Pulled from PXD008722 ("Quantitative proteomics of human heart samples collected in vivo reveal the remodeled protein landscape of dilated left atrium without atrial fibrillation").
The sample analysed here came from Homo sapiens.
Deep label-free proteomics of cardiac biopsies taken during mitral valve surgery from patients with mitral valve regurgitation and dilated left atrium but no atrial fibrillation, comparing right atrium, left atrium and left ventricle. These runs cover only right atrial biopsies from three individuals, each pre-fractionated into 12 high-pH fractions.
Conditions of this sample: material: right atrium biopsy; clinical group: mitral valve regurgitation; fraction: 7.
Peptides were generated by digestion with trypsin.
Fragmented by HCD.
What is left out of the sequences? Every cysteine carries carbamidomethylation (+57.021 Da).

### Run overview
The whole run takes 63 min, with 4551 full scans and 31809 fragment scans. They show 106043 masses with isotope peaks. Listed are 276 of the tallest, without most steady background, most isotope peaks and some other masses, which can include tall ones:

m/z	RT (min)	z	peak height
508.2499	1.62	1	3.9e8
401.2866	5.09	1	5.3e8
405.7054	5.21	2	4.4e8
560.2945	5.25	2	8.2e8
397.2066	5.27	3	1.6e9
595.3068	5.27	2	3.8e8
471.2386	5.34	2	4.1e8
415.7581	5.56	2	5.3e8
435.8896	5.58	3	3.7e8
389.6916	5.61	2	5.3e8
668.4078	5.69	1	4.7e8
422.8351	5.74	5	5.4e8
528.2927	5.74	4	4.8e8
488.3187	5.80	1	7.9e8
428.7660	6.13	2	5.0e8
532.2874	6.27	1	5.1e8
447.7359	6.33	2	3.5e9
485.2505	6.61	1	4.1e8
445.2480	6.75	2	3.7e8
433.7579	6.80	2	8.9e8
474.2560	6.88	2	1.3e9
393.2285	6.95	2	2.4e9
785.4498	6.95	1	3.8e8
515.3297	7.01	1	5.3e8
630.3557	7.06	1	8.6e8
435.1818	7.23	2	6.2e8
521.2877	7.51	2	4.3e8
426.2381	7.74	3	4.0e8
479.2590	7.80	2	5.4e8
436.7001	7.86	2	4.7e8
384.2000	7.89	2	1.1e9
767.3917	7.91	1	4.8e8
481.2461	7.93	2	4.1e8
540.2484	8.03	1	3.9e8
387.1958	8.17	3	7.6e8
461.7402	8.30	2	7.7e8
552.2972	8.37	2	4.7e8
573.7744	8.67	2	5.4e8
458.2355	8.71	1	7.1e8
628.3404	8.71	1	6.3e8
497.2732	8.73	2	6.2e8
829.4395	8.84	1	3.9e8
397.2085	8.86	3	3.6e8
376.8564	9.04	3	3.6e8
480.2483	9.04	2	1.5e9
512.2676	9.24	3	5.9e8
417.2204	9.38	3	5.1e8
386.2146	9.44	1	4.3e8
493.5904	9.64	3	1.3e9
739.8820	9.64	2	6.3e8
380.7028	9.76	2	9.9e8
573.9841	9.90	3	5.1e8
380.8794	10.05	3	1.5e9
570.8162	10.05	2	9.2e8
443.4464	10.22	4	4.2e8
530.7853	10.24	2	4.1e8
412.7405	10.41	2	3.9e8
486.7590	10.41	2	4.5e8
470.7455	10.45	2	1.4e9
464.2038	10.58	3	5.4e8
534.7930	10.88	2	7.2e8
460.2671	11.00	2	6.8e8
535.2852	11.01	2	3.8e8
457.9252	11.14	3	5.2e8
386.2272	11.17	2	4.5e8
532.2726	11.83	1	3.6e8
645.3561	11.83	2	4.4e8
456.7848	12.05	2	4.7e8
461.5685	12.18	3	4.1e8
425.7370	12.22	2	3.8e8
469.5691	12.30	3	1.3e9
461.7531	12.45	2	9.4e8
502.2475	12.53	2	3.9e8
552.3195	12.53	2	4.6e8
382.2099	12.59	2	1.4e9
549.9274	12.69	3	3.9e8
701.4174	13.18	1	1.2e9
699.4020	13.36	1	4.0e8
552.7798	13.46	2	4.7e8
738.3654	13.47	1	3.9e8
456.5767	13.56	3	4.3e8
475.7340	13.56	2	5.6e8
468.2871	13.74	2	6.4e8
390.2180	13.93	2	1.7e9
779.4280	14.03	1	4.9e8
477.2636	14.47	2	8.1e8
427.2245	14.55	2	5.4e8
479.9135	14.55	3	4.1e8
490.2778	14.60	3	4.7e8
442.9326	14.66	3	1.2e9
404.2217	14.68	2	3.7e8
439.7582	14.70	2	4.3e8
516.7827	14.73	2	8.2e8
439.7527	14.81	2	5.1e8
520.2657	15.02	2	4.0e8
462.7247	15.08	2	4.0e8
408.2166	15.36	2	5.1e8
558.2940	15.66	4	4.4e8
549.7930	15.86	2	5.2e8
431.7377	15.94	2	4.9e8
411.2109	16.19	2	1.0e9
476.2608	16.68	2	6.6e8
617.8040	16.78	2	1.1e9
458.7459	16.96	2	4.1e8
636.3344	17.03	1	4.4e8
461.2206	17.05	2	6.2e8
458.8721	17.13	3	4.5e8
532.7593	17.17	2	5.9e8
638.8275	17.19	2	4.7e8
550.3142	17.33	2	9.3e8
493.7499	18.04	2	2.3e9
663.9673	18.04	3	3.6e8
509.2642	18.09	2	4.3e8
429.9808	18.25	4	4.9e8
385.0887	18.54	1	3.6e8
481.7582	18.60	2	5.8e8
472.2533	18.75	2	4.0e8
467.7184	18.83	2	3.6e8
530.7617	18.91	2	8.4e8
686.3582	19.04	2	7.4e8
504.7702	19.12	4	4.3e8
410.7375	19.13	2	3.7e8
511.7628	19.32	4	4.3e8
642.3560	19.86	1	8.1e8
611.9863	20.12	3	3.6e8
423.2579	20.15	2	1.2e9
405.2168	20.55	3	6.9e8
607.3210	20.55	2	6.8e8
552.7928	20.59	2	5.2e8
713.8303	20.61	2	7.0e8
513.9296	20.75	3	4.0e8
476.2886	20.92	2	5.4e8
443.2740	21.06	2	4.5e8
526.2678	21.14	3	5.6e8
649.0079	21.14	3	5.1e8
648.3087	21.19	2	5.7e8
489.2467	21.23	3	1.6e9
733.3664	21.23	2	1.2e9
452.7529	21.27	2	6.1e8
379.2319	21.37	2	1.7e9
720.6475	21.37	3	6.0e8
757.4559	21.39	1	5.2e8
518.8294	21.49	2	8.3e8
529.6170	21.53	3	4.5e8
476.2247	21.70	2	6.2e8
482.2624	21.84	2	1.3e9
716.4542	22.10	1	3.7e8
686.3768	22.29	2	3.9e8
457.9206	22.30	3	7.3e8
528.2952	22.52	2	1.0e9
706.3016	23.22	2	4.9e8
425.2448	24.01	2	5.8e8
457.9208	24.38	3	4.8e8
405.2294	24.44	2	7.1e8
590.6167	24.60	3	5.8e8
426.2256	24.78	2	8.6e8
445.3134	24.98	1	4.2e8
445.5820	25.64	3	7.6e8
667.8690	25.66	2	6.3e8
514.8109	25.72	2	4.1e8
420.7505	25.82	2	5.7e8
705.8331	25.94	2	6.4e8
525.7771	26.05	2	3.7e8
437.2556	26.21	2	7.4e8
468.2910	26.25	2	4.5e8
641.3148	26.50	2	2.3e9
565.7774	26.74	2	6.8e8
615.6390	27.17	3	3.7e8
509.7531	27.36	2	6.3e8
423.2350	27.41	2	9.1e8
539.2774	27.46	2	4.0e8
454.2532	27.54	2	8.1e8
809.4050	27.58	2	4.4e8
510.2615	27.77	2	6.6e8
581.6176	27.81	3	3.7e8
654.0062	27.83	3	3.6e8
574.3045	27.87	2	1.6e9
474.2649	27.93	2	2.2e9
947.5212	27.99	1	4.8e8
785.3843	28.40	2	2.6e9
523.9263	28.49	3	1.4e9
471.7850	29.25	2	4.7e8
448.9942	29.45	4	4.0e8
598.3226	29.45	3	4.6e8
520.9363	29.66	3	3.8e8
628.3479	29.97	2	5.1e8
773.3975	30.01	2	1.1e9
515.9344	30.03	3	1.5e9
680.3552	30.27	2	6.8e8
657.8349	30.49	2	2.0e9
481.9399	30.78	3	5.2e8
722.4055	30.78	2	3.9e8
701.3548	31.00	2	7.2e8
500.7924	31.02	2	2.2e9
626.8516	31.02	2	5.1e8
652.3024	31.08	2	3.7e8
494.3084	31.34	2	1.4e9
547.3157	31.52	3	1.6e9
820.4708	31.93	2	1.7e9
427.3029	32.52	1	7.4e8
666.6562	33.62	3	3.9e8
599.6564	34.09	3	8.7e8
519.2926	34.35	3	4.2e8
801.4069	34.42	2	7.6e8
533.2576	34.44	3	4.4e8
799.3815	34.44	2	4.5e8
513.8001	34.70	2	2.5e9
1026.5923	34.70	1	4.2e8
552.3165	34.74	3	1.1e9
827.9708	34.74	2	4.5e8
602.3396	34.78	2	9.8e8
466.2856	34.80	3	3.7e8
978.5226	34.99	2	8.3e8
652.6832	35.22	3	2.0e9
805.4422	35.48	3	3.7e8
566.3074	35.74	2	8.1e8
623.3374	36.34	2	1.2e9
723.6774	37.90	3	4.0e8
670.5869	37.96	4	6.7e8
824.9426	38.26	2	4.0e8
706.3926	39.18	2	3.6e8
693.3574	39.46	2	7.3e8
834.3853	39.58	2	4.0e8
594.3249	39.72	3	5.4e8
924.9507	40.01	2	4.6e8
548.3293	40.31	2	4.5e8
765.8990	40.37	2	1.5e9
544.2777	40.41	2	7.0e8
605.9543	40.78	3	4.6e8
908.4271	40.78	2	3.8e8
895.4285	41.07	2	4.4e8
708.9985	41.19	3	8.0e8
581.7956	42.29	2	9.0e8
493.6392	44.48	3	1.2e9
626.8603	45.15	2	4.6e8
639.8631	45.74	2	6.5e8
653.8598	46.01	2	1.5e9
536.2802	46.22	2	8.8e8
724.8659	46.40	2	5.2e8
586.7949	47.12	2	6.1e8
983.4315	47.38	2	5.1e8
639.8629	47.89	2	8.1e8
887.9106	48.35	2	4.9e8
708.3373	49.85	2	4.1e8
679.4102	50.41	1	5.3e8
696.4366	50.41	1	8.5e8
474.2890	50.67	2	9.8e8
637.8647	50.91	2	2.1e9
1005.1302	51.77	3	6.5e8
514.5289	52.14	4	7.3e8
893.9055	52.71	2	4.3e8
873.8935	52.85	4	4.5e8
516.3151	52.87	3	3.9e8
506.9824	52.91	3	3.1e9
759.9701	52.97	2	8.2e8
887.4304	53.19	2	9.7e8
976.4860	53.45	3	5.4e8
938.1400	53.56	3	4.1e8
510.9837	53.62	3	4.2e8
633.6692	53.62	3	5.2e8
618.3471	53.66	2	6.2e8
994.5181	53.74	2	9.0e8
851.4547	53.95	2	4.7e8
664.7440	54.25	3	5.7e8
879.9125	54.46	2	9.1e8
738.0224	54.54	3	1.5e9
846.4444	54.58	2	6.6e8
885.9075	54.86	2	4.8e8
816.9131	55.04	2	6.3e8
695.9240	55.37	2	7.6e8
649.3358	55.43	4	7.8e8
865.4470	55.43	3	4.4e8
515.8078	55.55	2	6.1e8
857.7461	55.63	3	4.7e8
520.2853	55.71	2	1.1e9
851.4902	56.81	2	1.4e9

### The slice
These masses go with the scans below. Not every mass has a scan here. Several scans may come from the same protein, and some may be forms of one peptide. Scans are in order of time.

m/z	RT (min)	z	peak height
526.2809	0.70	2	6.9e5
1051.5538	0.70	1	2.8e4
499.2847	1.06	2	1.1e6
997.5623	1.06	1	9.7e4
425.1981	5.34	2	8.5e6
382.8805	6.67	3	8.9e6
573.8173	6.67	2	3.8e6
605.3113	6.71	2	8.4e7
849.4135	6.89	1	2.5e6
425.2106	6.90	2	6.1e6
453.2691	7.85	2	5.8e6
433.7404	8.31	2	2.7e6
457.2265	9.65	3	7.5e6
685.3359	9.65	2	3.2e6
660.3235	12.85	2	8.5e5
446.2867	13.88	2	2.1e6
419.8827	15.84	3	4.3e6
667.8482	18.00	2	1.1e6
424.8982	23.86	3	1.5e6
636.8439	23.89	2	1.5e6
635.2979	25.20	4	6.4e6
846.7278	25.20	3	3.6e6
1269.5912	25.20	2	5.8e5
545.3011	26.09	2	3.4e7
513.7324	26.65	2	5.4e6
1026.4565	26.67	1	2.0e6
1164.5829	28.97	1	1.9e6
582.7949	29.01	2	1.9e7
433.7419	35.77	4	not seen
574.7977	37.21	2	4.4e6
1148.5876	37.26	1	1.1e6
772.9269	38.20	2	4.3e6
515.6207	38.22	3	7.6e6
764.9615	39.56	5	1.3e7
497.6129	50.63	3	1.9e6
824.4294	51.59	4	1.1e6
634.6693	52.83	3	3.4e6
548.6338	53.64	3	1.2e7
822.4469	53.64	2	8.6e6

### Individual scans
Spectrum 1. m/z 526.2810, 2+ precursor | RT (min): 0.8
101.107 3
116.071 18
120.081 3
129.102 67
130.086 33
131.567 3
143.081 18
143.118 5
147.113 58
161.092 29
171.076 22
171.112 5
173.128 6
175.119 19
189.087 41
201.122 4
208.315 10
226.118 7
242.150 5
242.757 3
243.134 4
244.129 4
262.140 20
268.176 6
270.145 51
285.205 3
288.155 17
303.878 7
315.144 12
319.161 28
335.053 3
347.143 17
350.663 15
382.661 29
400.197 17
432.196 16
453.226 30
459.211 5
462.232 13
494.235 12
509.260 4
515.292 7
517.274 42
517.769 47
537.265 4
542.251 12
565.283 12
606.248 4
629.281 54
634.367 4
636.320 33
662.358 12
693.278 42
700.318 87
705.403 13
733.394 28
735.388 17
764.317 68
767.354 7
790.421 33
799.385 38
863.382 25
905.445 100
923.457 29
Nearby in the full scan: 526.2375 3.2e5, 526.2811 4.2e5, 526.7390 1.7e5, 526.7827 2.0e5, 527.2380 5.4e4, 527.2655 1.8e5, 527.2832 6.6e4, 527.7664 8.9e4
Assignments:
y_1: 147.113
y_2: 262.140
y_3: 319.161
y_5: 537.265
y_7: 767.354
y_8: 923.457
y_8++: 462.232
b_2: 285.205
b_4: 515.292
b_5: 662.358
b_6: 733.394
b_7: 790.421
b_8: 905.445
b_8++: 453.226
y_1-H2O: 129.102
y_1-NH3: 130.086
y_2-H2O: 244.129
b_2-NH3: 268.176
a_1: 101.107
a_5: 634.367
a_6: 705.403
p-H2O++: 517.274
p-NH3++: 517.769
imm F: 120.081
Interpretation: KRTEFAGDK
Confidence in the match: confident
Probable co-eluting peptide: STVASM[+15.9949]M[+15.9949]HR, charge 2, m/z 526.24; its peaks: y_1 175.119, b_2 189.087, b_3 288.155, y_3 459.211, y_4 606.248, y_5 693.278, y_6 764.317, y_7 863.382

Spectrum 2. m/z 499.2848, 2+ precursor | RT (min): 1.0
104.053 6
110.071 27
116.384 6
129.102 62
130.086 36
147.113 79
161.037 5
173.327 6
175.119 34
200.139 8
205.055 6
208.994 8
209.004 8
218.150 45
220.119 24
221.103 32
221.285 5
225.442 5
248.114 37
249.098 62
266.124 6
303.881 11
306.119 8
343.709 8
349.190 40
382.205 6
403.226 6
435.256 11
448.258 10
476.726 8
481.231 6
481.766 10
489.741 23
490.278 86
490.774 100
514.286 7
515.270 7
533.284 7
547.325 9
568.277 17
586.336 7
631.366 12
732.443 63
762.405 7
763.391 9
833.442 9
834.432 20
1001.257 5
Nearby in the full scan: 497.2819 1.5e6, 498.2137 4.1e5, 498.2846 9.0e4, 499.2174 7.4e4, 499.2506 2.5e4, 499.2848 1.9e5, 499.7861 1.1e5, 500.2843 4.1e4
Assignments:
y_1: 147.113
y_2: 218.150
y_3: 349.190
y_4: 448.258
y_5: 547.325
y_7: 732.443
y_8++: 435.256
b_2: 266.124
y_1-H2O: 129.102
y_1-NH3: 130.086
y_2-H2O: 200.139
b_2-H2O: 248.114
b_2-NH3: 249.098
b_3-NH3: 306.119
b_5-NH3: 533.284
b_6-H2O: 631.366
b_7-H2O: 762.405
b_7-NH3: 763.391
b_8-H2O: 833.442
b_8-NH3: 834.432
p-H2O++: 490.278
p-NH3++: 490.774
imm M: 104.053
imm H: 110.071
Interpretation: QHGKVVMAK
Confidence in the match: confident

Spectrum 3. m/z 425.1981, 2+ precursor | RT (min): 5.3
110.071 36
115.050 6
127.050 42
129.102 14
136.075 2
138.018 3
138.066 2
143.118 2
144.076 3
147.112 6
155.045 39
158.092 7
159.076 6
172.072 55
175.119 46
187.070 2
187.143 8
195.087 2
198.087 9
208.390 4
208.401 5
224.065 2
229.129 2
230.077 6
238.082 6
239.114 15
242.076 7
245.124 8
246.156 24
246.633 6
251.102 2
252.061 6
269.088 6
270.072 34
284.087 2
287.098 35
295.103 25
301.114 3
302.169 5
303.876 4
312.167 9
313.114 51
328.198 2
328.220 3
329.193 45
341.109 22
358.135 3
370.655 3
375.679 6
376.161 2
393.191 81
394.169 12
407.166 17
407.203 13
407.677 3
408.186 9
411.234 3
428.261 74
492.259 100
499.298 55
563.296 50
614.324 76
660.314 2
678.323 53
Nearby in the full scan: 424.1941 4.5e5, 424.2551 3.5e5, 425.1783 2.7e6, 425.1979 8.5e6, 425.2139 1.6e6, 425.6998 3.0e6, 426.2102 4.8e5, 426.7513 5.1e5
Assignments:
y_1: 175.119
y_2: 246.156
y_3: 393.191
y_4: 492.259
y_4++: 246.633
y_5: 563.296
y_6: 678.323
b_2: 172.072
b_3: 287.098
b_4: 358.135
y_1-NH3: 158.092
y_2-NH3: 229.129
y_3-CH4SO: 329.193
y_3-NH3: 376.161
y_4-CH4SO: 428.261
y_5-CH4SO: 499.298
y_6-CH4SO: 614.324
y_6-H2O: 660.314
b_2-NH3: 155.045
b_3-H2O: 269.088
b_3-NH3: 270.072
b_4-NH3: 341.109
a_2: 144.076
internal DA-CO: 159.076
internal DA: 187.070
internal ND: 230.077
internal NDA: 301.114
Interpretation: GNDAVM[+15.9949]AR
Confidence in the match: confident

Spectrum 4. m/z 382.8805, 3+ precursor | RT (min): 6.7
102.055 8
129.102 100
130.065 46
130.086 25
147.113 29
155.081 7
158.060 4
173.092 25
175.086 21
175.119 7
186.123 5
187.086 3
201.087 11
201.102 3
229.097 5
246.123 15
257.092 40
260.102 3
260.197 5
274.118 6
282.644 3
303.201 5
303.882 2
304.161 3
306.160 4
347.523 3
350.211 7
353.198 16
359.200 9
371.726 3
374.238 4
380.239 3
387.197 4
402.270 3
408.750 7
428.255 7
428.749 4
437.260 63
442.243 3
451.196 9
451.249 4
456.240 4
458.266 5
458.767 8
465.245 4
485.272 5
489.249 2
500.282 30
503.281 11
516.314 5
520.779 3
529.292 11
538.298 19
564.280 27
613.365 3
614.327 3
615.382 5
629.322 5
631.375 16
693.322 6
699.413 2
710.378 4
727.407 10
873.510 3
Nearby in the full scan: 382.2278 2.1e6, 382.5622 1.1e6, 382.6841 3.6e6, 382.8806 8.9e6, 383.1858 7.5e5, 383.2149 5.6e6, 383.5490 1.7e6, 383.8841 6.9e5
Assignments:
y_1: 147.113
y_2: 260.197
y_3: 374.238
y_4: 503.281
y_5: 631.375
y_6++: 380.239
y_7++: 408.750
y_8: 873.510
y_8++: 437.260
y_9++: 538.298
y_9+++: 359.200
b_2: 274.118
b_7++: 387.197
y_1-H2O: 129.102
y_1-NH3: 130.086
y_4-H2O: 485.272
y_5-H2O: 613.365
y_6-NH3++: 371.726
y_8-H2O++: 428.255
y_8-NH3++: 428.749
y_9-H2O++: 529.292
a_2: 246.123
internal KKEN: 500.282
imm E: 102.055
Interpretation: AW[+15.9949]GGKKENLK
Confidence in the match: probable

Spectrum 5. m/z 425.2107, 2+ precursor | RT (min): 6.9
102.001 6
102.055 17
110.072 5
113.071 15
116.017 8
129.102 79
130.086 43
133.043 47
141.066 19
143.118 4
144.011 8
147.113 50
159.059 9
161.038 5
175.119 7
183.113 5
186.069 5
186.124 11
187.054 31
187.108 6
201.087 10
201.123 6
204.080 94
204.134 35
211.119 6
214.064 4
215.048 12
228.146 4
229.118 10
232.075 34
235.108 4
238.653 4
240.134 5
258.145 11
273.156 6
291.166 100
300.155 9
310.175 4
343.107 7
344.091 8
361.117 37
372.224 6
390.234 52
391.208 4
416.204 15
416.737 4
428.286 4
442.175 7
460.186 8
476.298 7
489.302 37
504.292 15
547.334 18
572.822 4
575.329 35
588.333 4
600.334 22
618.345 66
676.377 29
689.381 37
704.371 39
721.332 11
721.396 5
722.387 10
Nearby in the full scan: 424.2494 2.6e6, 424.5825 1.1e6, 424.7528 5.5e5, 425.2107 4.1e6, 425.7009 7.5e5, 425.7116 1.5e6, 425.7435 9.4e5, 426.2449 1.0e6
Assignments:
y_1: 147.113
y_2: 204.134
y_3: 291.166
y_4: 390.234
y_5: 489.302
y_6: 618.345
y_7: 689.381
b_2: 232.075
b_3: 361.117
b_4: 460.186
y_1-H2O: 129.102
y_1-NH3: 130.086
y_2-H2O: 186.124
y_2-NH3: 187.108
y_3-H2O: 273.156
y_4-H2O: 372.224
y_6-H2O: 600.334
b_2-H2O: 214.064
b_3-H2O: 343.107
b_4-H2O: 442.175
a_1: 133.043
a_2: 204.080
p-H2O++: 416.204
internal AE: 201.087
internal EV-CO: 201.123
internal EV: 229.118
internal AEV: 300.155
imm E: 102.055
Interpretation: CAEVVSGK
Confidence in the match: confident
Probable co-eluting peptide: ARYLAEK, charge 2, m/z 425.74; its peaks: b_2 228.146, b_3 391.208, b_4 504.292, b_5 575.329, b_6 704.371

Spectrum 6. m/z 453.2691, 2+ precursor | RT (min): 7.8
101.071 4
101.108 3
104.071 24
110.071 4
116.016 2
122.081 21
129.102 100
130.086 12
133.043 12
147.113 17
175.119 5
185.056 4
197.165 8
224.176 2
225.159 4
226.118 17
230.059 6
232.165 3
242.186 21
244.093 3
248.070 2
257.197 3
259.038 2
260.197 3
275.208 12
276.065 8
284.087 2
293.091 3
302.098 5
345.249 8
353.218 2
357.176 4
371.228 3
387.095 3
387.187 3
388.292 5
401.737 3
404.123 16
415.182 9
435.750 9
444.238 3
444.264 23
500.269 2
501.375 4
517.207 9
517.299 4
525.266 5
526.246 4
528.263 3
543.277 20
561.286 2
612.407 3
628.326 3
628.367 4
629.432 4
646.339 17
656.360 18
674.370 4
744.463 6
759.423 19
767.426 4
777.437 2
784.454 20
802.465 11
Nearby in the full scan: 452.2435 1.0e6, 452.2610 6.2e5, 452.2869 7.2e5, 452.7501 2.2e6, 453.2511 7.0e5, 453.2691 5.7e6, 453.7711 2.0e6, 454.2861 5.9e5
Assignments:
y_1: 147.113
y_2: 260.197
y_7: 777.437
b_5: 517.299
b_6: 646.339
b_7: 759.423
y_1-H2O: 129.102
y_1-NH3: 130.086
y_2-H2O: 242.186
y_3-H2O: 371.228
b_5-NH3: 500.269
b_6-H2O: 628.326
a_1: 101.108
p-H2O++: 444.264
Interpretation: KSVTTEIK
Confidence in the match: possible

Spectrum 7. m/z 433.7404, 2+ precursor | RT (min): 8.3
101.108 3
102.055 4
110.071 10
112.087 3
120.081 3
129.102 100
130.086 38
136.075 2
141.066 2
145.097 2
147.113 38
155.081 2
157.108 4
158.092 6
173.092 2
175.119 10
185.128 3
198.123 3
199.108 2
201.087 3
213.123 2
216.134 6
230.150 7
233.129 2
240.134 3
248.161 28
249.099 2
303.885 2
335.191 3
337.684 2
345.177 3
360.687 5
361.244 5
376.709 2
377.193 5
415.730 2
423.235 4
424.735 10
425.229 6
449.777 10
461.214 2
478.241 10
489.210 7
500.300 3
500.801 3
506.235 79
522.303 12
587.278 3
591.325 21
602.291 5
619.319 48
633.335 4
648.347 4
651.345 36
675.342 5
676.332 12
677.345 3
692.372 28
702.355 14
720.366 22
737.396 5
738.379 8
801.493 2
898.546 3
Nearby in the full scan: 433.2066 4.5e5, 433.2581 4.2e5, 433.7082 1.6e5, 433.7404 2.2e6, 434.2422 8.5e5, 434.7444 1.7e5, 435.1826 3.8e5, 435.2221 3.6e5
Assignments:
y_1: 147.113
y_2: 248.161
y_3: 361.244
b_3: 377.193
b_4: 506.235
b_5: 619.319
b_6: 720.366
b_6++: 360.687
y_1-H2O: 129.102
y_1-NH3: 130.086
y_2-H2O: 230.150
b_4-NH3: 489.210
b_5-NH3: 602.291
b_6-H2O: 702.355
a_4: 478.241
a_5: 591.325
a_6: 692.372
p-H2O++: 424.735
p-NH3++: 425.229
imm K: 101.108
imm E: 102.055
imm R-NH3: 112.087
imm Y: 136.075
Interpretation: RYGELTK
Confidence in the match: probable

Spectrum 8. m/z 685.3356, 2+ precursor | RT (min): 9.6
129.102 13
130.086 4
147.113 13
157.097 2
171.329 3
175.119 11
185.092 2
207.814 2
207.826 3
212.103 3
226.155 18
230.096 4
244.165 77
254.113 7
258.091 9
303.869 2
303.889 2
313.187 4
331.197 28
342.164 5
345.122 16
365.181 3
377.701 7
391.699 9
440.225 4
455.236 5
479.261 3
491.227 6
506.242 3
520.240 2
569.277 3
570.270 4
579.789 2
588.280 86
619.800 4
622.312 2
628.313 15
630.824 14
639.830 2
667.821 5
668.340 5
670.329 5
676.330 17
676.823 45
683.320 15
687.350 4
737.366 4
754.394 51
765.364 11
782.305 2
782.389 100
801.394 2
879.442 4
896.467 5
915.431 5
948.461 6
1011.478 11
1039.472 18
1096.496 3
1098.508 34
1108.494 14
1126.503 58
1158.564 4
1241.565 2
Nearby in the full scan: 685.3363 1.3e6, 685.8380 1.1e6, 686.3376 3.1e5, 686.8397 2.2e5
Assignments:
y_1: 147.113
y_2: 244.165
y_3: 331.197
y_4: 491.227
y_5: 588.280
y_6: 687.350
y_7: 801.394
y_8: 915.431
y_10: 1158.564
y_10++: 579.789
y_11++: 628.313
b_2: 212.103
b_4: 455.236
b_5: 569.277
b_6: 683.320
b_6++: 342.164
b_7: 782.389
b_7++: 391.699
b_8: 879.442
b_8++: 440.225
b_9: 1039.472
b_9++: 520.240
b_10: 1126.503
y_1-H2O: 129.102
y_1-NH3: 130.086
y_2-H2O: 226.155
y_3-H2O: 313.187
y_5-H2O: 570.270
y_11-NH3++: 619.800
b_7-NH3: 765.364
b_10-H2O: 1108.494
a_7: 754.394
a_9: 1011.478
a_10: 1098.508
p-H2O++: 676.330
p-NH3++: 676.823
internal PS-CO: 157.097
internal PS: 185.092
internal PC-CO: 230.096
internal PC: 258.091
internal PCS: 345.122
Interpretation: NPSRNNVPCSPK
Confidence in the match: confident

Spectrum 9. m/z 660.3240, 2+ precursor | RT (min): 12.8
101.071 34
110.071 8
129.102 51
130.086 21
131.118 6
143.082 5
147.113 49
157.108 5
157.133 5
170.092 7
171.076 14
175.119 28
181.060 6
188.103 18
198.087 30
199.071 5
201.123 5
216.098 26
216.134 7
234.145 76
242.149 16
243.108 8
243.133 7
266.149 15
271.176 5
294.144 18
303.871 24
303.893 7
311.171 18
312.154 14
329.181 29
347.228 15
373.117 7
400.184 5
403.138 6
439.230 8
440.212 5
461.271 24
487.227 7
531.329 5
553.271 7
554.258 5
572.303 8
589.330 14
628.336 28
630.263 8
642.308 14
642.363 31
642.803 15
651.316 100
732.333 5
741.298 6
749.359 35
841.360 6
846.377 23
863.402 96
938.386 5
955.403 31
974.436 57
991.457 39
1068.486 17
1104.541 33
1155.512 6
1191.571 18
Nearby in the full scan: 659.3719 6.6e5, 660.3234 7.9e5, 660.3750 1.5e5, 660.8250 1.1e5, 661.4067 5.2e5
Assignments:
y_1: 147.113
y_2: 234.145
y_3: 347.228
y_4: 461.271
y_5: 589.330
y_6: 749.359
y_7: 863.402
y_8: 991.457
y_9: 1104.541
y_10: 1191.571
b_2: 216.098
b_3: 329.181
y_1-H2O: 129.102
y_1-NH3: 130.086
y_2-H2O: 216.134
y_5-NH3: 572.303
y_6-NH3: 732.333
y_7-NH3: 846.377
y_8-NH3: 974.436
y_8-H2O++: 487.227
b_2-H2O: 198.087
b_2-NH3: 199.071
b_3-H2O: 311.171
b_3-NH3: 312.154
b_4-H2O: 439.230
b_4-NH3: 440.212
b_5-H2O: 553.271
b_5-NH3: 554.258
b_7-H2O: 841.360
b_8-H2O: 955.403
b_9-H2O: 1068.486
b_10-H2O: 1155.512
a_1: 101.071
a_2: 188.103
p-H2O++: 651.316
internal SL: 201.123
internal LQ: 242.149
internal QN: 243.108
internal QNC: 403.138
Interpretation: QSLQNCQNLSK
Confidence in the match: confident

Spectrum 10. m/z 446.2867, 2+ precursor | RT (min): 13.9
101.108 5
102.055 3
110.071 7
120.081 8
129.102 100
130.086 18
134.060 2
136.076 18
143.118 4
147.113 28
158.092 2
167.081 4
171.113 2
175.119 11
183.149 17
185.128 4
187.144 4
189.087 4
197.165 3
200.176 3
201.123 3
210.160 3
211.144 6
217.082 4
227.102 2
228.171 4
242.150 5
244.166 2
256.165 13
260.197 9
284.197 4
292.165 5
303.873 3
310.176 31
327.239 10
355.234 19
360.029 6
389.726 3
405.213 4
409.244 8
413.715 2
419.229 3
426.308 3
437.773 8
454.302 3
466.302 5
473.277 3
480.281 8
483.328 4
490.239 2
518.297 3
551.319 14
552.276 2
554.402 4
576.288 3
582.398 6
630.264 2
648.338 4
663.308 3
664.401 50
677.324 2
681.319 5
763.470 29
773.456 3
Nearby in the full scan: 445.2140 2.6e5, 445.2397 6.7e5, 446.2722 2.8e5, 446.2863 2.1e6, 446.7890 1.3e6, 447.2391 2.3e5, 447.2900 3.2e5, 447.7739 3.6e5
Assignments:
y_1: 147.113
y_2: 310.176
y_3: 409.244
y_4: 480.281
y_5: 551.319
y_6: 664.401
y_7: 763.470
b_2: 228.171
b_5: 483.328
b_6: 582.398
y_1-H2O: 129.102
y_1-NH3: 130.086
y_2-H2O: 292.165
b_2-H2O: 210.160
b_2-NH3: 211.144
b_5-NH3: 466.302
a_1: 101.108
a_2: 200.176
a_6: 554.402
p-NH3++: 437.773
internal AV-CO: 143.118
internal AV: 171.113
internal LA: 185.128
internal AAV: 242.150
internal LAA: 256.165
internal VLA: 284.197
internal VLAA: 355.234
internal AAVY: 405.213
imm Y: 136.076
Interpretation: KVLAAVYK
Confidence in the match: confident

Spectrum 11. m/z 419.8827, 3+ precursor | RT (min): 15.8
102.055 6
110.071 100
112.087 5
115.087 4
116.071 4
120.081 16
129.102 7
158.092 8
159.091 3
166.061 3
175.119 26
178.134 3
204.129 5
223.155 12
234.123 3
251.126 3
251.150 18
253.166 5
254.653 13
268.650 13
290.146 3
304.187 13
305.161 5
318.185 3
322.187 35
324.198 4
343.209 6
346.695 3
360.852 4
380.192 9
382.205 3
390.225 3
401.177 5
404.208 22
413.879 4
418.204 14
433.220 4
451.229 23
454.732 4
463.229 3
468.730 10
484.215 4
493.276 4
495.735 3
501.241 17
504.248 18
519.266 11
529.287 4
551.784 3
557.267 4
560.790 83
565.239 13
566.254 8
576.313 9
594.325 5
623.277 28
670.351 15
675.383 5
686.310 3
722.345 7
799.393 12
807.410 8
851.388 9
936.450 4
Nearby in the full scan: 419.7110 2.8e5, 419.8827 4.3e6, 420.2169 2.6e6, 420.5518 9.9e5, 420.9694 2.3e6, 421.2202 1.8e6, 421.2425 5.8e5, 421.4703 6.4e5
Assignments:
y_1: 175.119
y_2: 322.187
y_3: 451.229
y_4: 566.254
y_5: 623.277
y_6: 722.345
y_7: 851.388
y_8++: 504.248
y_9++: 560.790
b_2: 251.150
b_3++: 204.129
b_4++: 268.650
b_5++: 318.185
b_6++: 346.695
b_7: 807.410
b_7++: 404.208
b_8: 936.450
b_8++: 468.730
y_1-NH3: 158.092
y_2-NH3: 305.161
y_3-H2O: 433.220
y_8-NH3++: 495.735
y_9-H2O++: 551.784
b_3-NH3: 390.225
b_4-NH3: 519.266
a_2: 223.155
p-H2O+++: 413.879
imm E: 102.055
imm H: 110.071
imm R-NH3: 112.087
imm F: 120.081
Interpretation: HLREVGDEFR
Confidence in the match: confident

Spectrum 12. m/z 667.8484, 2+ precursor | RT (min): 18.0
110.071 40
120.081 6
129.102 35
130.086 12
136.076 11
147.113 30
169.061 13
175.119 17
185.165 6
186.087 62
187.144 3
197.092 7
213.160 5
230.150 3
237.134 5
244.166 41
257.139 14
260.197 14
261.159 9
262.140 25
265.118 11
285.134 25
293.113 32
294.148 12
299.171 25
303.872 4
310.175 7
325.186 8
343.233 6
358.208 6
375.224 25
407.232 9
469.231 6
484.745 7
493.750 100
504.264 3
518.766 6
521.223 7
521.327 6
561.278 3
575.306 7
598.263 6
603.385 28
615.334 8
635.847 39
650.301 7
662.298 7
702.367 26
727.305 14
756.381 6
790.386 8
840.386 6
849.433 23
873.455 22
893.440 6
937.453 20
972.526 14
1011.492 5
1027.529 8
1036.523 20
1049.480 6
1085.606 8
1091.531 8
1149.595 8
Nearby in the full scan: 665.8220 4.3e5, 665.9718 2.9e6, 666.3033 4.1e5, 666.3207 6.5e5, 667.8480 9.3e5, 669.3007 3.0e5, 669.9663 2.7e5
Assignments:
y_1: 147.113
y_2: 244.166
y_6: 790.386
y_7: 937.453
y_7++: 469.231
y_8: 1036.523
y_8++: 518.766
y_9++: 575.306
b_2: 186.087
b_3: 299.171
b_9: 1091.531
y_1-H2O: 129.102
y_1-NH3: 130.086
y_7-CH4SO: 873.455
y_8-CH4SO: 972.526
y_9-CH4SO: 1085.606
b_2-NH3: 169.061
b_9-CH4SO: 1027.529
p-CH4SO++: 635.847
imm F: 120.081
Interpretation: GQIVFM[+15.9949]NREPK
Confidence in the match: confident

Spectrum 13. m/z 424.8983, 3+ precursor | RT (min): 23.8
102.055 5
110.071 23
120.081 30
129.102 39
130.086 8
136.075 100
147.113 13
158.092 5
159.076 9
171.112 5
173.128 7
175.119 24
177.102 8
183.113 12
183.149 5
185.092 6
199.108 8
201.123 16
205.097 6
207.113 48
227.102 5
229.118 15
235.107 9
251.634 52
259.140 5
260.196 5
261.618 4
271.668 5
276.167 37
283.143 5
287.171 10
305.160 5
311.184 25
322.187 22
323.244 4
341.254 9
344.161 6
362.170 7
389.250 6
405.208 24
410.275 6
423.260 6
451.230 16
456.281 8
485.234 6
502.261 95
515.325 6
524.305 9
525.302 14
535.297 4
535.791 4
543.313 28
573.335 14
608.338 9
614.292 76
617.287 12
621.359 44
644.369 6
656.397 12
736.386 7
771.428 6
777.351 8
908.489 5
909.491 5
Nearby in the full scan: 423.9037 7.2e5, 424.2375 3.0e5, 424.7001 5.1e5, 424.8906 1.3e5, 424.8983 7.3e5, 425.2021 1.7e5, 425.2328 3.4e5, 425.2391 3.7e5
Assignments:
y_1: 175.119
y_2: 276.167
y_3: 405.208
y_4: 502.261
y_4++: 251.634
y_5: 617.287
b_3: 341.254
b_4: 456.281
b_5: 543.313
b_6: 656.397
b_7: 771.428
y_1-NH3: 158.092
y_2-NH3: 259.140
y_4-NH3: 485.234
b_3-H2O: 323.244
b_5-H2O: 525.302
imm E: 102.055
Interpretation: KLVDSLDPETR
Confidence in the match: confident

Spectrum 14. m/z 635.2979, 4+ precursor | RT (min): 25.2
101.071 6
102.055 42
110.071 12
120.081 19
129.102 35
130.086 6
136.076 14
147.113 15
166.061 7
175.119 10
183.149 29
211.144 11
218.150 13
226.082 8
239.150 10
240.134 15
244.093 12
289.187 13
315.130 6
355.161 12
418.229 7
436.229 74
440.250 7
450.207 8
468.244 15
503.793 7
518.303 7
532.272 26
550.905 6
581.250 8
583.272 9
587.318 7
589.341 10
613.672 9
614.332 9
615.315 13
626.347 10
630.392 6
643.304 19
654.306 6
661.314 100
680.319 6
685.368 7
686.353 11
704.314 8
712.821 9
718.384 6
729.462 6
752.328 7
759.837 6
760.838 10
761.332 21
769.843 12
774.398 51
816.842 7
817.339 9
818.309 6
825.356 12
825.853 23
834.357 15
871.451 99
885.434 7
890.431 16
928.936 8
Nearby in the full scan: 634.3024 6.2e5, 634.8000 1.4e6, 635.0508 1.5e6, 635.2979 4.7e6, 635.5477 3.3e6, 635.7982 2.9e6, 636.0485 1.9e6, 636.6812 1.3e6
Assignments:
y_1: 147.113
y_2: 218.150
y_3: 289.187
y_4: 418.229
y_5: 532.272
y_6: 661.314
y_7: 774.398
y_8: 871.451
y_8++: 436.229
b_12++: 712.821
b_13++: 769.843
b_14++: 834.357
y_1-H2O: 129.102
y_1-NH3: 130.086
y_6-H2O: 643.304
b_2-H2O: 239.150
b_2-NH3: 240.134
b_2-H2O++: 120.081
b_3-NH3: 355.161
b_4-NH3: 468.244
b_5-H2O: 614.332
b_5-NH3: 615.315
b_6-H2O: 685.368
b_6-NH3: 686.353
b_12-NH3++: 704.314
b_13-H2O++: 760.838
b_14-H2O++: 825.356
b_14-NH3++: 825.853
a_1: 101.071
internal PI-CO: 183.149
internal PI: 211.144
internal EN-H2O: 226.082
internal EN: 244.093
internal NEA: 315.130
internal PIENE: 583.272
internal PIENEA: 654.306
imm E: 102.055
Interpretation: QKDIFAM[+15.9949]DDKSENEPIENEAAK
Confidence in the match: confident

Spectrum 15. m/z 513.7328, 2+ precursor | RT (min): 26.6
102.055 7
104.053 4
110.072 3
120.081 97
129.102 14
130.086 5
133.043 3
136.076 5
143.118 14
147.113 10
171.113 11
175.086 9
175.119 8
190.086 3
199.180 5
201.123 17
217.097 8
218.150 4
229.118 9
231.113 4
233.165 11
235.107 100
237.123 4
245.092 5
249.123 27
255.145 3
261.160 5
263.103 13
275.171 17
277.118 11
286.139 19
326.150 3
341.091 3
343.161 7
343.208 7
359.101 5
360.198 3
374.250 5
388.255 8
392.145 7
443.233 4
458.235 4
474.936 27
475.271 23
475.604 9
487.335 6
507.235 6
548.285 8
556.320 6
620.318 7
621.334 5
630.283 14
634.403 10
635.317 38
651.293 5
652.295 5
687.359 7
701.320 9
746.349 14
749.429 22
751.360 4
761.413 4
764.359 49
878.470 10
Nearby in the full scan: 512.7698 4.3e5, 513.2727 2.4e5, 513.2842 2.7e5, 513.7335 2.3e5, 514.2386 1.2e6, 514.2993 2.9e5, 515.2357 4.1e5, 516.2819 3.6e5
Assignments:
y_1: 147.113
y_2: 218.150
y_3: 275.171
y_4: 388.255
y_5: 548.285
y_6: 635.317
y_7: 764.359
b_2: 263.103
b_3: 392.145
y_1-H2O: 129.102
y_1-NH3: 130.086
y_2-NH3: 201.123
y_7-H2O: 746.349
b_2-H2O: 245.092
a_2: 235.107
internal LG-CO: 143.118
internal LG: 171.113
internal FE-CO: 249.123
internal FE: 277.118
imm E: 102.055
imm F: 120.081
imm C(cam): 133.043
Interpretation: DFESCLGAK
Confidence in the match: confident

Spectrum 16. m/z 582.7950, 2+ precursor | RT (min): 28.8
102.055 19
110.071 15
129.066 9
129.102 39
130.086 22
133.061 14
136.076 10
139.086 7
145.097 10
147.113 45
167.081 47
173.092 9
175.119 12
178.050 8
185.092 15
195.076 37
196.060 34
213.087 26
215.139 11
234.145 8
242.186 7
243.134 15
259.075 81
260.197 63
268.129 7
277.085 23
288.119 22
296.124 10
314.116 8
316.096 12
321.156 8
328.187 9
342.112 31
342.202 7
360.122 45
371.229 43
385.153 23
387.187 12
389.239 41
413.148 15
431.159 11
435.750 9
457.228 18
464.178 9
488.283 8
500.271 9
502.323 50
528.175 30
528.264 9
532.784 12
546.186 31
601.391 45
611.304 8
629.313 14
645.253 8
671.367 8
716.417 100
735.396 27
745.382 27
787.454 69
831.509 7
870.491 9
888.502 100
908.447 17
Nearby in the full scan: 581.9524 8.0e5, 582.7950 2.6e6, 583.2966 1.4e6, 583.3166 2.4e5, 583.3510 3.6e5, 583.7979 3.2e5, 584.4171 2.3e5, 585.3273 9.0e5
Assignments:
y_1: 147.113
y_2: 260.197
y_3: 389.239
y_4: 502.323
y_5: 601.391
y_6: 716.417
y_7: 787.454
y_8: 888.502
b_2: 277.085
y_1-H2O: 129.102
y_1-NH3: 130.086
y_2-H2O: 242.186
y_3-H2O: 371.229
y_8-H2O: 870.491
y_8-H2O++: 435.750
b_2-CH4SO: 213.087
b_2-H2O: 259.075
b_3-H2O: 360.122
b_4-H2O: 431.159
b_5-H2O: 546.186
b_6-H2O: 645.253
a_1: 102.055
internal TA-CO: 145.097
internal TA: 173.092
internal IE-CO: 215.139
internal IE: 243.134
internal TAD: 288.119
internal DVI: 328.187
internal VIE: 342.202
internal TADV: 387.187
internal DVIE: 457.228
Interpretation: EM[+15.9949]TADVIELK
Confidence in the match: confident

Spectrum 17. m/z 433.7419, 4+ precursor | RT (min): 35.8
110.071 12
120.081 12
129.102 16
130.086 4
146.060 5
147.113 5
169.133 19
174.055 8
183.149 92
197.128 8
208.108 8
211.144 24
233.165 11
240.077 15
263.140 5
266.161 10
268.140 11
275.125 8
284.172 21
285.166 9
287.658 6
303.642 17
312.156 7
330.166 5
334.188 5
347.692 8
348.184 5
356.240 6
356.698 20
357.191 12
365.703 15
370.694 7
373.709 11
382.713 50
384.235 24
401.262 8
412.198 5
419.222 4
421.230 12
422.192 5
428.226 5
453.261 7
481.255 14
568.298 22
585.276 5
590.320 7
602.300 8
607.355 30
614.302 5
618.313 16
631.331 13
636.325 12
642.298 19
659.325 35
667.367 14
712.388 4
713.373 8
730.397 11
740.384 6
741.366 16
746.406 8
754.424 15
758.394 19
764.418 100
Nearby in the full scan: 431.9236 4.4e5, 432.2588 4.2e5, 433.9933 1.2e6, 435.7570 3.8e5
Assignments:
y_1: 147.113
y_2: 284.172
y_3: 421.230
y_4: 568.298
y_5: 667.367
y_5++: 334.188
y_6: 764.418
y_6++: 382.713
b_2: 285.166
b_3: 384.235
b_4: 602.300
b_5: 659.325
b_5++: 330.166
b_6: 758.394
b_7++: 428.226
y_1-H2O: 129.102
y_1-NH3: 130.086
y_2-H2O: 266.161
b_2-NH3: 268.140
b_4-NH3: 585.276
b_5-NH3: 642.298
b_6-H2O: 740.384
b_6-NH3: 741.366
b_6-H2O++: 370.694
b_7-H2O++: 419.222
a_3: 356.240
a_5: 631.331
a_6: 730.397
internal VP-CO: 169.133
internal PI-CO: 183.149
internal VP: 197.128
internal PI: 211.144
internal HH: 275.125
internal FHH: 422.192
internal PVFH: 481.255
internal PVFHH: 618.313
imm H: 110.071
imm F: 120.081
Interpretation: QRVW[+31.9898]GVPIPVFHHK
Confidence in the match: probable

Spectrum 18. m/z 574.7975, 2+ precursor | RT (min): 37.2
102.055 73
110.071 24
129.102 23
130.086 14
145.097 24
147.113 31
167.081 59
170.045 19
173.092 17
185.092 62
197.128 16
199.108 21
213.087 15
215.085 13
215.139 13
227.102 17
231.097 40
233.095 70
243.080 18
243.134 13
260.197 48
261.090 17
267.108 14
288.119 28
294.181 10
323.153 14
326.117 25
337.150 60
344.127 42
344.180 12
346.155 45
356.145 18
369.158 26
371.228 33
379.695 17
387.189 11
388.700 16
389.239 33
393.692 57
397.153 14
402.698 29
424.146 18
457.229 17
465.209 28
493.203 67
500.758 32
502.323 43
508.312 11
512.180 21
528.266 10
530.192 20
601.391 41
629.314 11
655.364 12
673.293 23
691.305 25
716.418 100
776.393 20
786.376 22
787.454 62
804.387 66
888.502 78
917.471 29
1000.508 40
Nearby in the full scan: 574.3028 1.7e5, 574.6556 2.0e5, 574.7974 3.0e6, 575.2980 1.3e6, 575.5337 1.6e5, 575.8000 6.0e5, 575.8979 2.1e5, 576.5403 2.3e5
Relative to scan 16, the neutral mass is about 15.99 Da lighter. The peaks in common include that scan's y_1, y_2, y_3, y_4, y_5, y_6, y_7 and y_8. Shifted by that mass: scan 16's b_2 to 261.090.
Assignments:
y_1: 147.113
y_2: 260.197
y_3: 389.239
y_4: 502.323
y_5: 601.391
y_6: 716.418
y_7: 787.454
y_8: 888.502
b_2: 261.090
y_1-H2O: 129.102
y_1-NH3: 130.086
y_3-H2O: 371.228
b_2-H2O: 243.080
b_3-H2O: 344.127
b_5-H2O: 530.192
a_1: 102.055
a_2: 233.095
internal TAD: 288.119
internal TADV: 387.189
internal DVIE: 457.229
Interpretation: EMTADVIELK
Confidence in the match: confident

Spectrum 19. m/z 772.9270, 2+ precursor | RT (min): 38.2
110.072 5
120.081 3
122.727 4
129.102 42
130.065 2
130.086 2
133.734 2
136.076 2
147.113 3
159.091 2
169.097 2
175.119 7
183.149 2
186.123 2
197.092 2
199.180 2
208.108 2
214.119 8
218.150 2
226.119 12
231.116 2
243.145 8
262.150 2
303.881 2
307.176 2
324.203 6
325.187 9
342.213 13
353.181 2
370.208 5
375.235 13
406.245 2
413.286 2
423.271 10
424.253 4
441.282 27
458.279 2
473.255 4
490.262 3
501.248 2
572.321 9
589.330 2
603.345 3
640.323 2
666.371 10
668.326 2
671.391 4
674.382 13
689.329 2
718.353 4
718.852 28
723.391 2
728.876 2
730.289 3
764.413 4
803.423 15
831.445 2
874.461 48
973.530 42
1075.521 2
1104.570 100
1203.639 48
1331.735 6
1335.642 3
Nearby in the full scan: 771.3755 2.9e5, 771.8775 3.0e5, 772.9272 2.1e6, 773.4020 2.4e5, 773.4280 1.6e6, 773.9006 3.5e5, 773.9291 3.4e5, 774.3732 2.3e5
Assignments:
y_1: 175.119
y_2: 262.150
y_3: 375.235
y_4: 490.262
y_5: 603.345
y_6: 674.382
y_7: 803.423
y_8: 874.461
y_9: 973.530
y_10: 1104.570
y_11: 1203.639
y_12: 1331.735
y_12++: 666.371
y_13++: 723.391
b_2: 214.119
b_3: 342.213
b_4: 441.282
b_5: 572.321
b_6: 671.391
b_2-NH3: 197.092
b_3-H2O: 324.203
b_3-NH3: 325.187
b_4-H2O: 423.271
b_4-NH3: 424.253
a_2: 186.123
a_4: 413.286
p-NH3++: 764.413
internal VM: 231.116
internal NK: 243.145
internal KVMV: 458.279
internal NKVM: 473.255
Interpretation: VNKVMVAEALDISR
Confidence in the match: confident

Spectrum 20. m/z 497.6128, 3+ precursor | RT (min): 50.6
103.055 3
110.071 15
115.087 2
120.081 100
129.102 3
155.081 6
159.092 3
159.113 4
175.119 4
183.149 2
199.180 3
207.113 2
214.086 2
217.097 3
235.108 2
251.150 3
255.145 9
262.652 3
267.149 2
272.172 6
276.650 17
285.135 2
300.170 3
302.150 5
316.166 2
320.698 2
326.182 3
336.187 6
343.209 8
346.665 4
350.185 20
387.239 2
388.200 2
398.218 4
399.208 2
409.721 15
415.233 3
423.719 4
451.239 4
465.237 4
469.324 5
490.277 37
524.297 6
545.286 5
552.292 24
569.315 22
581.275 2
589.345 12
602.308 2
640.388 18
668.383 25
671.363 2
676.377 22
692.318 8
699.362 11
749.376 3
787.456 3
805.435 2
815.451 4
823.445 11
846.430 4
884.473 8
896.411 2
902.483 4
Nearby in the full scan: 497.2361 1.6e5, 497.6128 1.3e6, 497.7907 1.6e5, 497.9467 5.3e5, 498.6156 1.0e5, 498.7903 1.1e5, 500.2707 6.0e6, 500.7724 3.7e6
Assignments:
y_1: 175.119
y_2: 272.172
y_3: 343.209
y_4: 490.277
y_5: 589.345
y_6: 676.377
y_7: 823.445
b_4: 399.208
b_6: 569.315
b_7: 668.383
b_8: 815.451
b_9: 902.483
y_2-NH3: 255.145
y_3-NH3: 326.182
y_7-H2O: 805.435
b_6-NH3: 552.292
b_6-NH3++: 276.650
b_9-H2O: 884.473
a_7: 640.388
a_8: 787.456
internal FS-CO: 207.113
internal FS-H2O: 217.097
internal FS: 235.108
internal FAP: 316.166
internal VFAP: 415.233
imm F: 120.081
Interpretation: GRANLGVFSVFAPR
Confidence in the match: confident

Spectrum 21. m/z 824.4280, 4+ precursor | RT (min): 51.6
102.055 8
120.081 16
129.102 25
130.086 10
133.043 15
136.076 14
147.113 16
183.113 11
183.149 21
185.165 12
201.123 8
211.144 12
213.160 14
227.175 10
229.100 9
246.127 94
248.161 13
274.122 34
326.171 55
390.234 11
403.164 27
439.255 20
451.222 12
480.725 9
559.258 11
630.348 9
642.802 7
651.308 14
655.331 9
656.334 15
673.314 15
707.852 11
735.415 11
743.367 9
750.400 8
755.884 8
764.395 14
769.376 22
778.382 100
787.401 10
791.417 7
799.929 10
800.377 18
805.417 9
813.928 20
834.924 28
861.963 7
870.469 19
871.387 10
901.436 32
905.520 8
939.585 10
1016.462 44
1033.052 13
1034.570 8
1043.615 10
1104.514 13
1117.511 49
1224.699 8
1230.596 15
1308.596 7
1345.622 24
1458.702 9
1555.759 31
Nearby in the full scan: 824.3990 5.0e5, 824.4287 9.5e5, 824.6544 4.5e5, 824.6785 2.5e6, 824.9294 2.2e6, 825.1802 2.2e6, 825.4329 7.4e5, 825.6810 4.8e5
Assignments:
y_1: 147.113
y_2: 248.161
y_4: 390.234
y_6: 656.334
y_7: 743.367
y_9: 901.436
y_9++: 451.222
y_10: 1016.462
y_11: 1117.511
y_11++: 559.258
y_12: 1230.596
y_13: 1345.622
y_13++: 673.314
y_14: 1458.702
y_15: 1555.759
y_15++: 778.382
y_16++: 834.924
b_2: 274.122
b_3: 403.164
b_11++: 651.308
b_12++: 707.852
b_13++: 764.395
b_14++: 813.928
b_15++: 870.469
b_18++: 1033.052
y_1-H2O: 129.102
y_1-NH3: 130.086
y_15-H2O++: 769.376
b_11-NH3++: 642.802
b_13-NH3++: 755.884
b_14-NH3++: 805.417
b_15-NH3++: 861.963
a_1: 133.043
a_2: 246.127
internal LP-CO: 183.149
internal LV-CO: 185.165
internal LP: 211.144
internal LV: 213.160
internal IL: 227.175
internal PLD: 326.171
internal LPLD: 439.255
internal PLDLTD: 655.331
imm E: 102.055
Interpretation: CLENGNLKEKDILVLPLDLTDTGSHEAATK
Confidence in the match: confident

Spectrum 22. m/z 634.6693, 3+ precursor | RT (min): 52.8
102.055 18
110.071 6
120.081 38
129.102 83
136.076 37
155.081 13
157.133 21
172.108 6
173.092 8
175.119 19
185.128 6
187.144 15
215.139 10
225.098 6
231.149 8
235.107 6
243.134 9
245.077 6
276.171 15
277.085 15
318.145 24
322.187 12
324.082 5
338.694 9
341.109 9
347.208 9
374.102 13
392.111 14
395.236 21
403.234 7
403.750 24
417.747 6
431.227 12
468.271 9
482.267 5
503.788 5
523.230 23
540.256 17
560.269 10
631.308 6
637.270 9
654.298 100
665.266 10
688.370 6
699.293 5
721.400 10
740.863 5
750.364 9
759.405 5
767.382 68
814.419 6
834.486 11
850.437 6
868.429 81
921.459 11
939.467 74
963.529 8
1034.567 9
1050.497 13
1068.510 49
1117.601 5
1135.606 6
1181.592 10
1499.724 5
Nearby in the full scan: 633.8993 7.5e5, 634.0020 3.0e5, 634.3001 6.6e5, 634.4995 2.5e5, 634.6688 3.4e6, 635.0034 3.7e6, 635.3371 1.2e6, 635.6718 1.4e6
Assignments:
y_1: 175.119
y_2: 322.187
y_3: 540.256
y_4: 654.298
y_5: 767.382
y_6: 868.429
y_7: 939.467
y_8: 1068.510
y_9: 1181.592
b_2: 276.171
b_6: 721.400
b_7: 834.486
b_7++: 417.747
b_8: 963.529
b_8++: 482.267
b_9: 1034.567
b_10: 1135.606
y_3-NH3: 523.230
y_4-NH3: 637.270
y_7-H2O: 921.459
y_8-H2O: 1050.497
y_12-H2O++: 740.863
b_10-H2O: 1117.601
internal PG: 155.081
internal AT: 173.092
internal TL-CO: 187.144
internal TL: 215.139
internal LE: 243.134
internal PGY: 318.145
internal PGYL: 431.227
internal PGYLE: 560.269
internal PGYLEA: 631.308
imm E: 102.055
imm F: 120.081
imm Y: 136.076
Interpretation: KFKPGYLEATLNW[+31.9898]FR
Confidence in the match: probable

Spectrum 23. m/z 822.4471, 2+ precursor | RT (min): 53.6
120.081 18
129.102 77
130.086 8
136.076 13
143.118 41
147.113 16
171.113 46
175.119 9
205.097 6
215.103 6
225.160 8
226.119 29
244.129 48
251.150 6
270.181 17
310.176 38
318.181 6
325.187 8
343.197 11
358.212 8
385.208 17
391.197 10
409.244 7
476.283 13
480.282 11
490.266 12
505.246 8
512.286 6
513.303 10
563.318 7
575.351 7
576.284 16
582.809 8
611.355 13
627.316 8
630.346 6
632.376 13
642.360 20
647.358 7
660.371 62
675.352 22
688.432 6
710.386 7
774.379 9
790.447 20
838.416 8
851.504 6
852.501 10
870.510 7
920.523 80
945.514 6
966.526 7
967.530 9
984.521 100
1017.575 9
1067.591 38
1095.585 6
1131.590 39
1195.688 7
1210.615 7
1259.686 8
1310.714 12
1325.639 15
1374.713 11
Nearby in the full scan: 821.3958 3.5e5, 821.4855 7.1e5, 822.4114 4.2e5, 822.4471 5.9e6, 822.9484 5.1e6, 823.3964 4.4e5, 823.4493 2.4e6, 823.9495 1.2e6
Assignments:
y_1: 147.113
y_2: 310.176
y_3: 409.244
y_4: 480.282
y_5: 627.316
y_6: 774.379
y_8: 984.521
y_9: 1131.590
y_10: 1259.686
y_10++: 630.346
y_11: 1374.713
b_2: 171.113
b_3: 270.181
b_4: 385.208
b_5: 513.303
b_6: 660.371
b_8: 870.510
b_9: 1017.575
b_10++: 582.809
y_1-H2O: 129.102
y_1-NH3: 130.086
y_5-CH4SO: 563.318
y_6-CH4SO: 710.386
y_8-CH4SO: 920.523
y_9-CH4SO: 1067.591
y_10-CH4SO: 1195.688
y_11-CH4SO: 1310.714
b_6-H2O: 642.360
b_8-H2O: 852.501
a_2: 143.118
a_6: 632.376
p-CH4SO++: 790.447
internal VD: 215.103
internal DK: 244.129
internal VDK: 343.197
internal FPL: 358.212
internal DKF: 391.197
internal VDKF: 490.266
internal PLFM[+15.9949]: 505.246
internal PLFM[+15.9949]A: 576.284
internal PLFM[+15.9949]AV: 675.352
imm F: 120.081
imm Y: 136.076
Interpretation: GLVDKFPLFM[+15.9949]AVYK
Confidence in the match: confident

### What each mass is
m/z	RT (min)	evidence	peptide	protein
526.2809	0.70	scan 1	KRTEFAGDK	TIMM44
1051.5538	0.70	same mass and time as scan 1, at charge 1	KRTEFAGDK	TIMM44
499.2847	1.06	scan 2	QHGKVVMAK	TXN2
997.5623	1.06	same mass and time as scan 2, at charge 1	QHGKVVMAK	TXN2
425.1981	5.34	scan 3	GNDAVM[+15.9949]AR	ACO1
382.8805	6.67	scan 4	AW[+15.9949]GGKKENLK	ALDOA
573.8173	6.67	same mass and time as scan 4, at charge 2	AW[+15.9949]GGKKENLK	ALDOA
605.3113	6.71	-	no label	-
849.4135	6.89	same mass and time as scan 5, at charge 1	CAEVVSGK	IARS2
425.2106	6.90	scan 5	CAEVVSGK	IARS2
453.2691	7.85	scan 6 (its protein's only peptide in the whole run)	KSVTTEIK (only a guess)	CCDC73, if the peptide is right (rests on one peptide)
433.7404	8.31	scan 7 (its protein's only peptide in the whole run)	RYGELTK	CC2D1A (rests on one peptide)
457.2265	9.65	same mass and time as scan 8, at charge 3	NPSRNNVPCSPK	C4A (or a close relative)
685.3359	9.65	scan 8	NPSRNNVPCSPK	C4A (or a close relative)
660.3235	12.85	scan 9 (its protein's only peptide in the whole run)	QSLQNCQNLSK	CCDC88A (rests on one peptide)
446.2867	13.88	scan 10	KVLAAVYK	ALDOA (or a close relative)
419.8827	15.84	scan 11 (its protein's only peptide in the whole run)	HLREVGDEFR	POFUT2 (rests on one peptide)
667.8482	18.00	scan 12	GQIVFM[+15.9949]NREPK	C4A (or a close relative)
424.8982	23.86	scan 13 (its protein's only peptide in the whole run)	KLVDSLDPETR	MIPEP (rests on one peptide)
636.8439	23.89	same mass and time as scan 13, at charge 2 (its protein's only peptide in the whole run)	KLVDSLDPETR	MIPEP (rests on one peptide)
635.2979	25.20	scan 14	QKDIFAM[+15.9949]DDKSENEPIENEAAK	SUCLG2
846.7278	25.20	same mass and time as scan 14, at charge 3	QKDIFAM[+15.9949]DDKSENEPIENEAAK	SUCLG2
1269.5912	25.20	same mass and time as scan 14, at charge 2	QKDIFAM[+15.9949]DDKSENEPIENEAAK	SUCLG2
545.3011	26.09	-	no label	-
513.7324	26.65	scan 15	DFESCLGAK	ACO1
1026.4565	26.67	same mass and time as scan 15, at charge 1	DFESCLGAK	ACO1
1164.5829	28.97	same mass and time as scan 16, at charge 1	EM[+15.9949]TADVIELK	IARS2
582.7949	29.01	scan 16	EM[+15.9949]TADVIELK	IARS2
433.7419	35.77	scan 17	QRVW[+31.9898]GVPIPVFHHK	IARS2
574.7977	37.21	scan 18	EMTADVIELK	IARS2
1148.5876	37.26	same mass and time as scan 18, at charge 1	EMTADVIELK	IARS2
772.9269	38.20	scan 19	VNKVMVAEALDISR	SUCLG2
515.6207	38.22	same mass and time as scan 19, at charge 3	VNKVMVAEALDISR	SUCLG2
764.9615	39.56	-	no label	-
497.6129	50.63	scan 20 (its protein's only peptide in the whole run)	GRANLGVFSVFAPR	SMCHD1 (rests on one peptide)
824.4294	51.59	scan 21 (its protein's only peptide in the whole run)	CLENGNLKEKDILVLPLDLTDTGSHEAATK	DHRS7 (rests on one peptide)
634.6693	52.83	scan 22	KFKPGYLEATLNW[+31.9898]FR	PPA2
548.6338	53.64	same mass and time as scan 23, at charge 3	GLVDKFPLFM[+15.9949]AVYK	GPD1
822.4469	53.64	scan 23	GLVDKFPLFM[+15.9949]AVYK	GPD1

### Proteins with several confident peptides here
- Scans 3 and 15: 2 peptides of Cytoplasmic aconitate hydratase (ACO1, P21399). These scans cover residues 388-396 and 714-721 of its 889 residues.
- Scans 4 and 10: 2 peptides of Fructose-bisphosphate aldolase A (ALDOA, P04075). These scans cover residues 208-215 and 313-322 of its 364 residues. 1 of the peptides could also come from a close relative.
- Scans 5, 16, 17 and 18: 3 peptides of Isoleucine--tRNA ligase, mitochondrial (IARS2, Q9NSE4). These scans cover residues 525-538, 948-957 and 1005-1012 of its 1012 residues.
- Scans 8 and 12: 2 peptides of Complement C4-A (C4A, P0C0L4). These scans cover residues 60-71 and 513-523 of its 1744 residues. Each could also come from a close relative.
- Scans 14 and 19: 2 peptides of Succinate--CoA ligase [GDP-forming] subunit beta, mitochondrial (SUCLG2, Q96I99). These scans cover residues 137-150 and 270-291 of its 432 residues.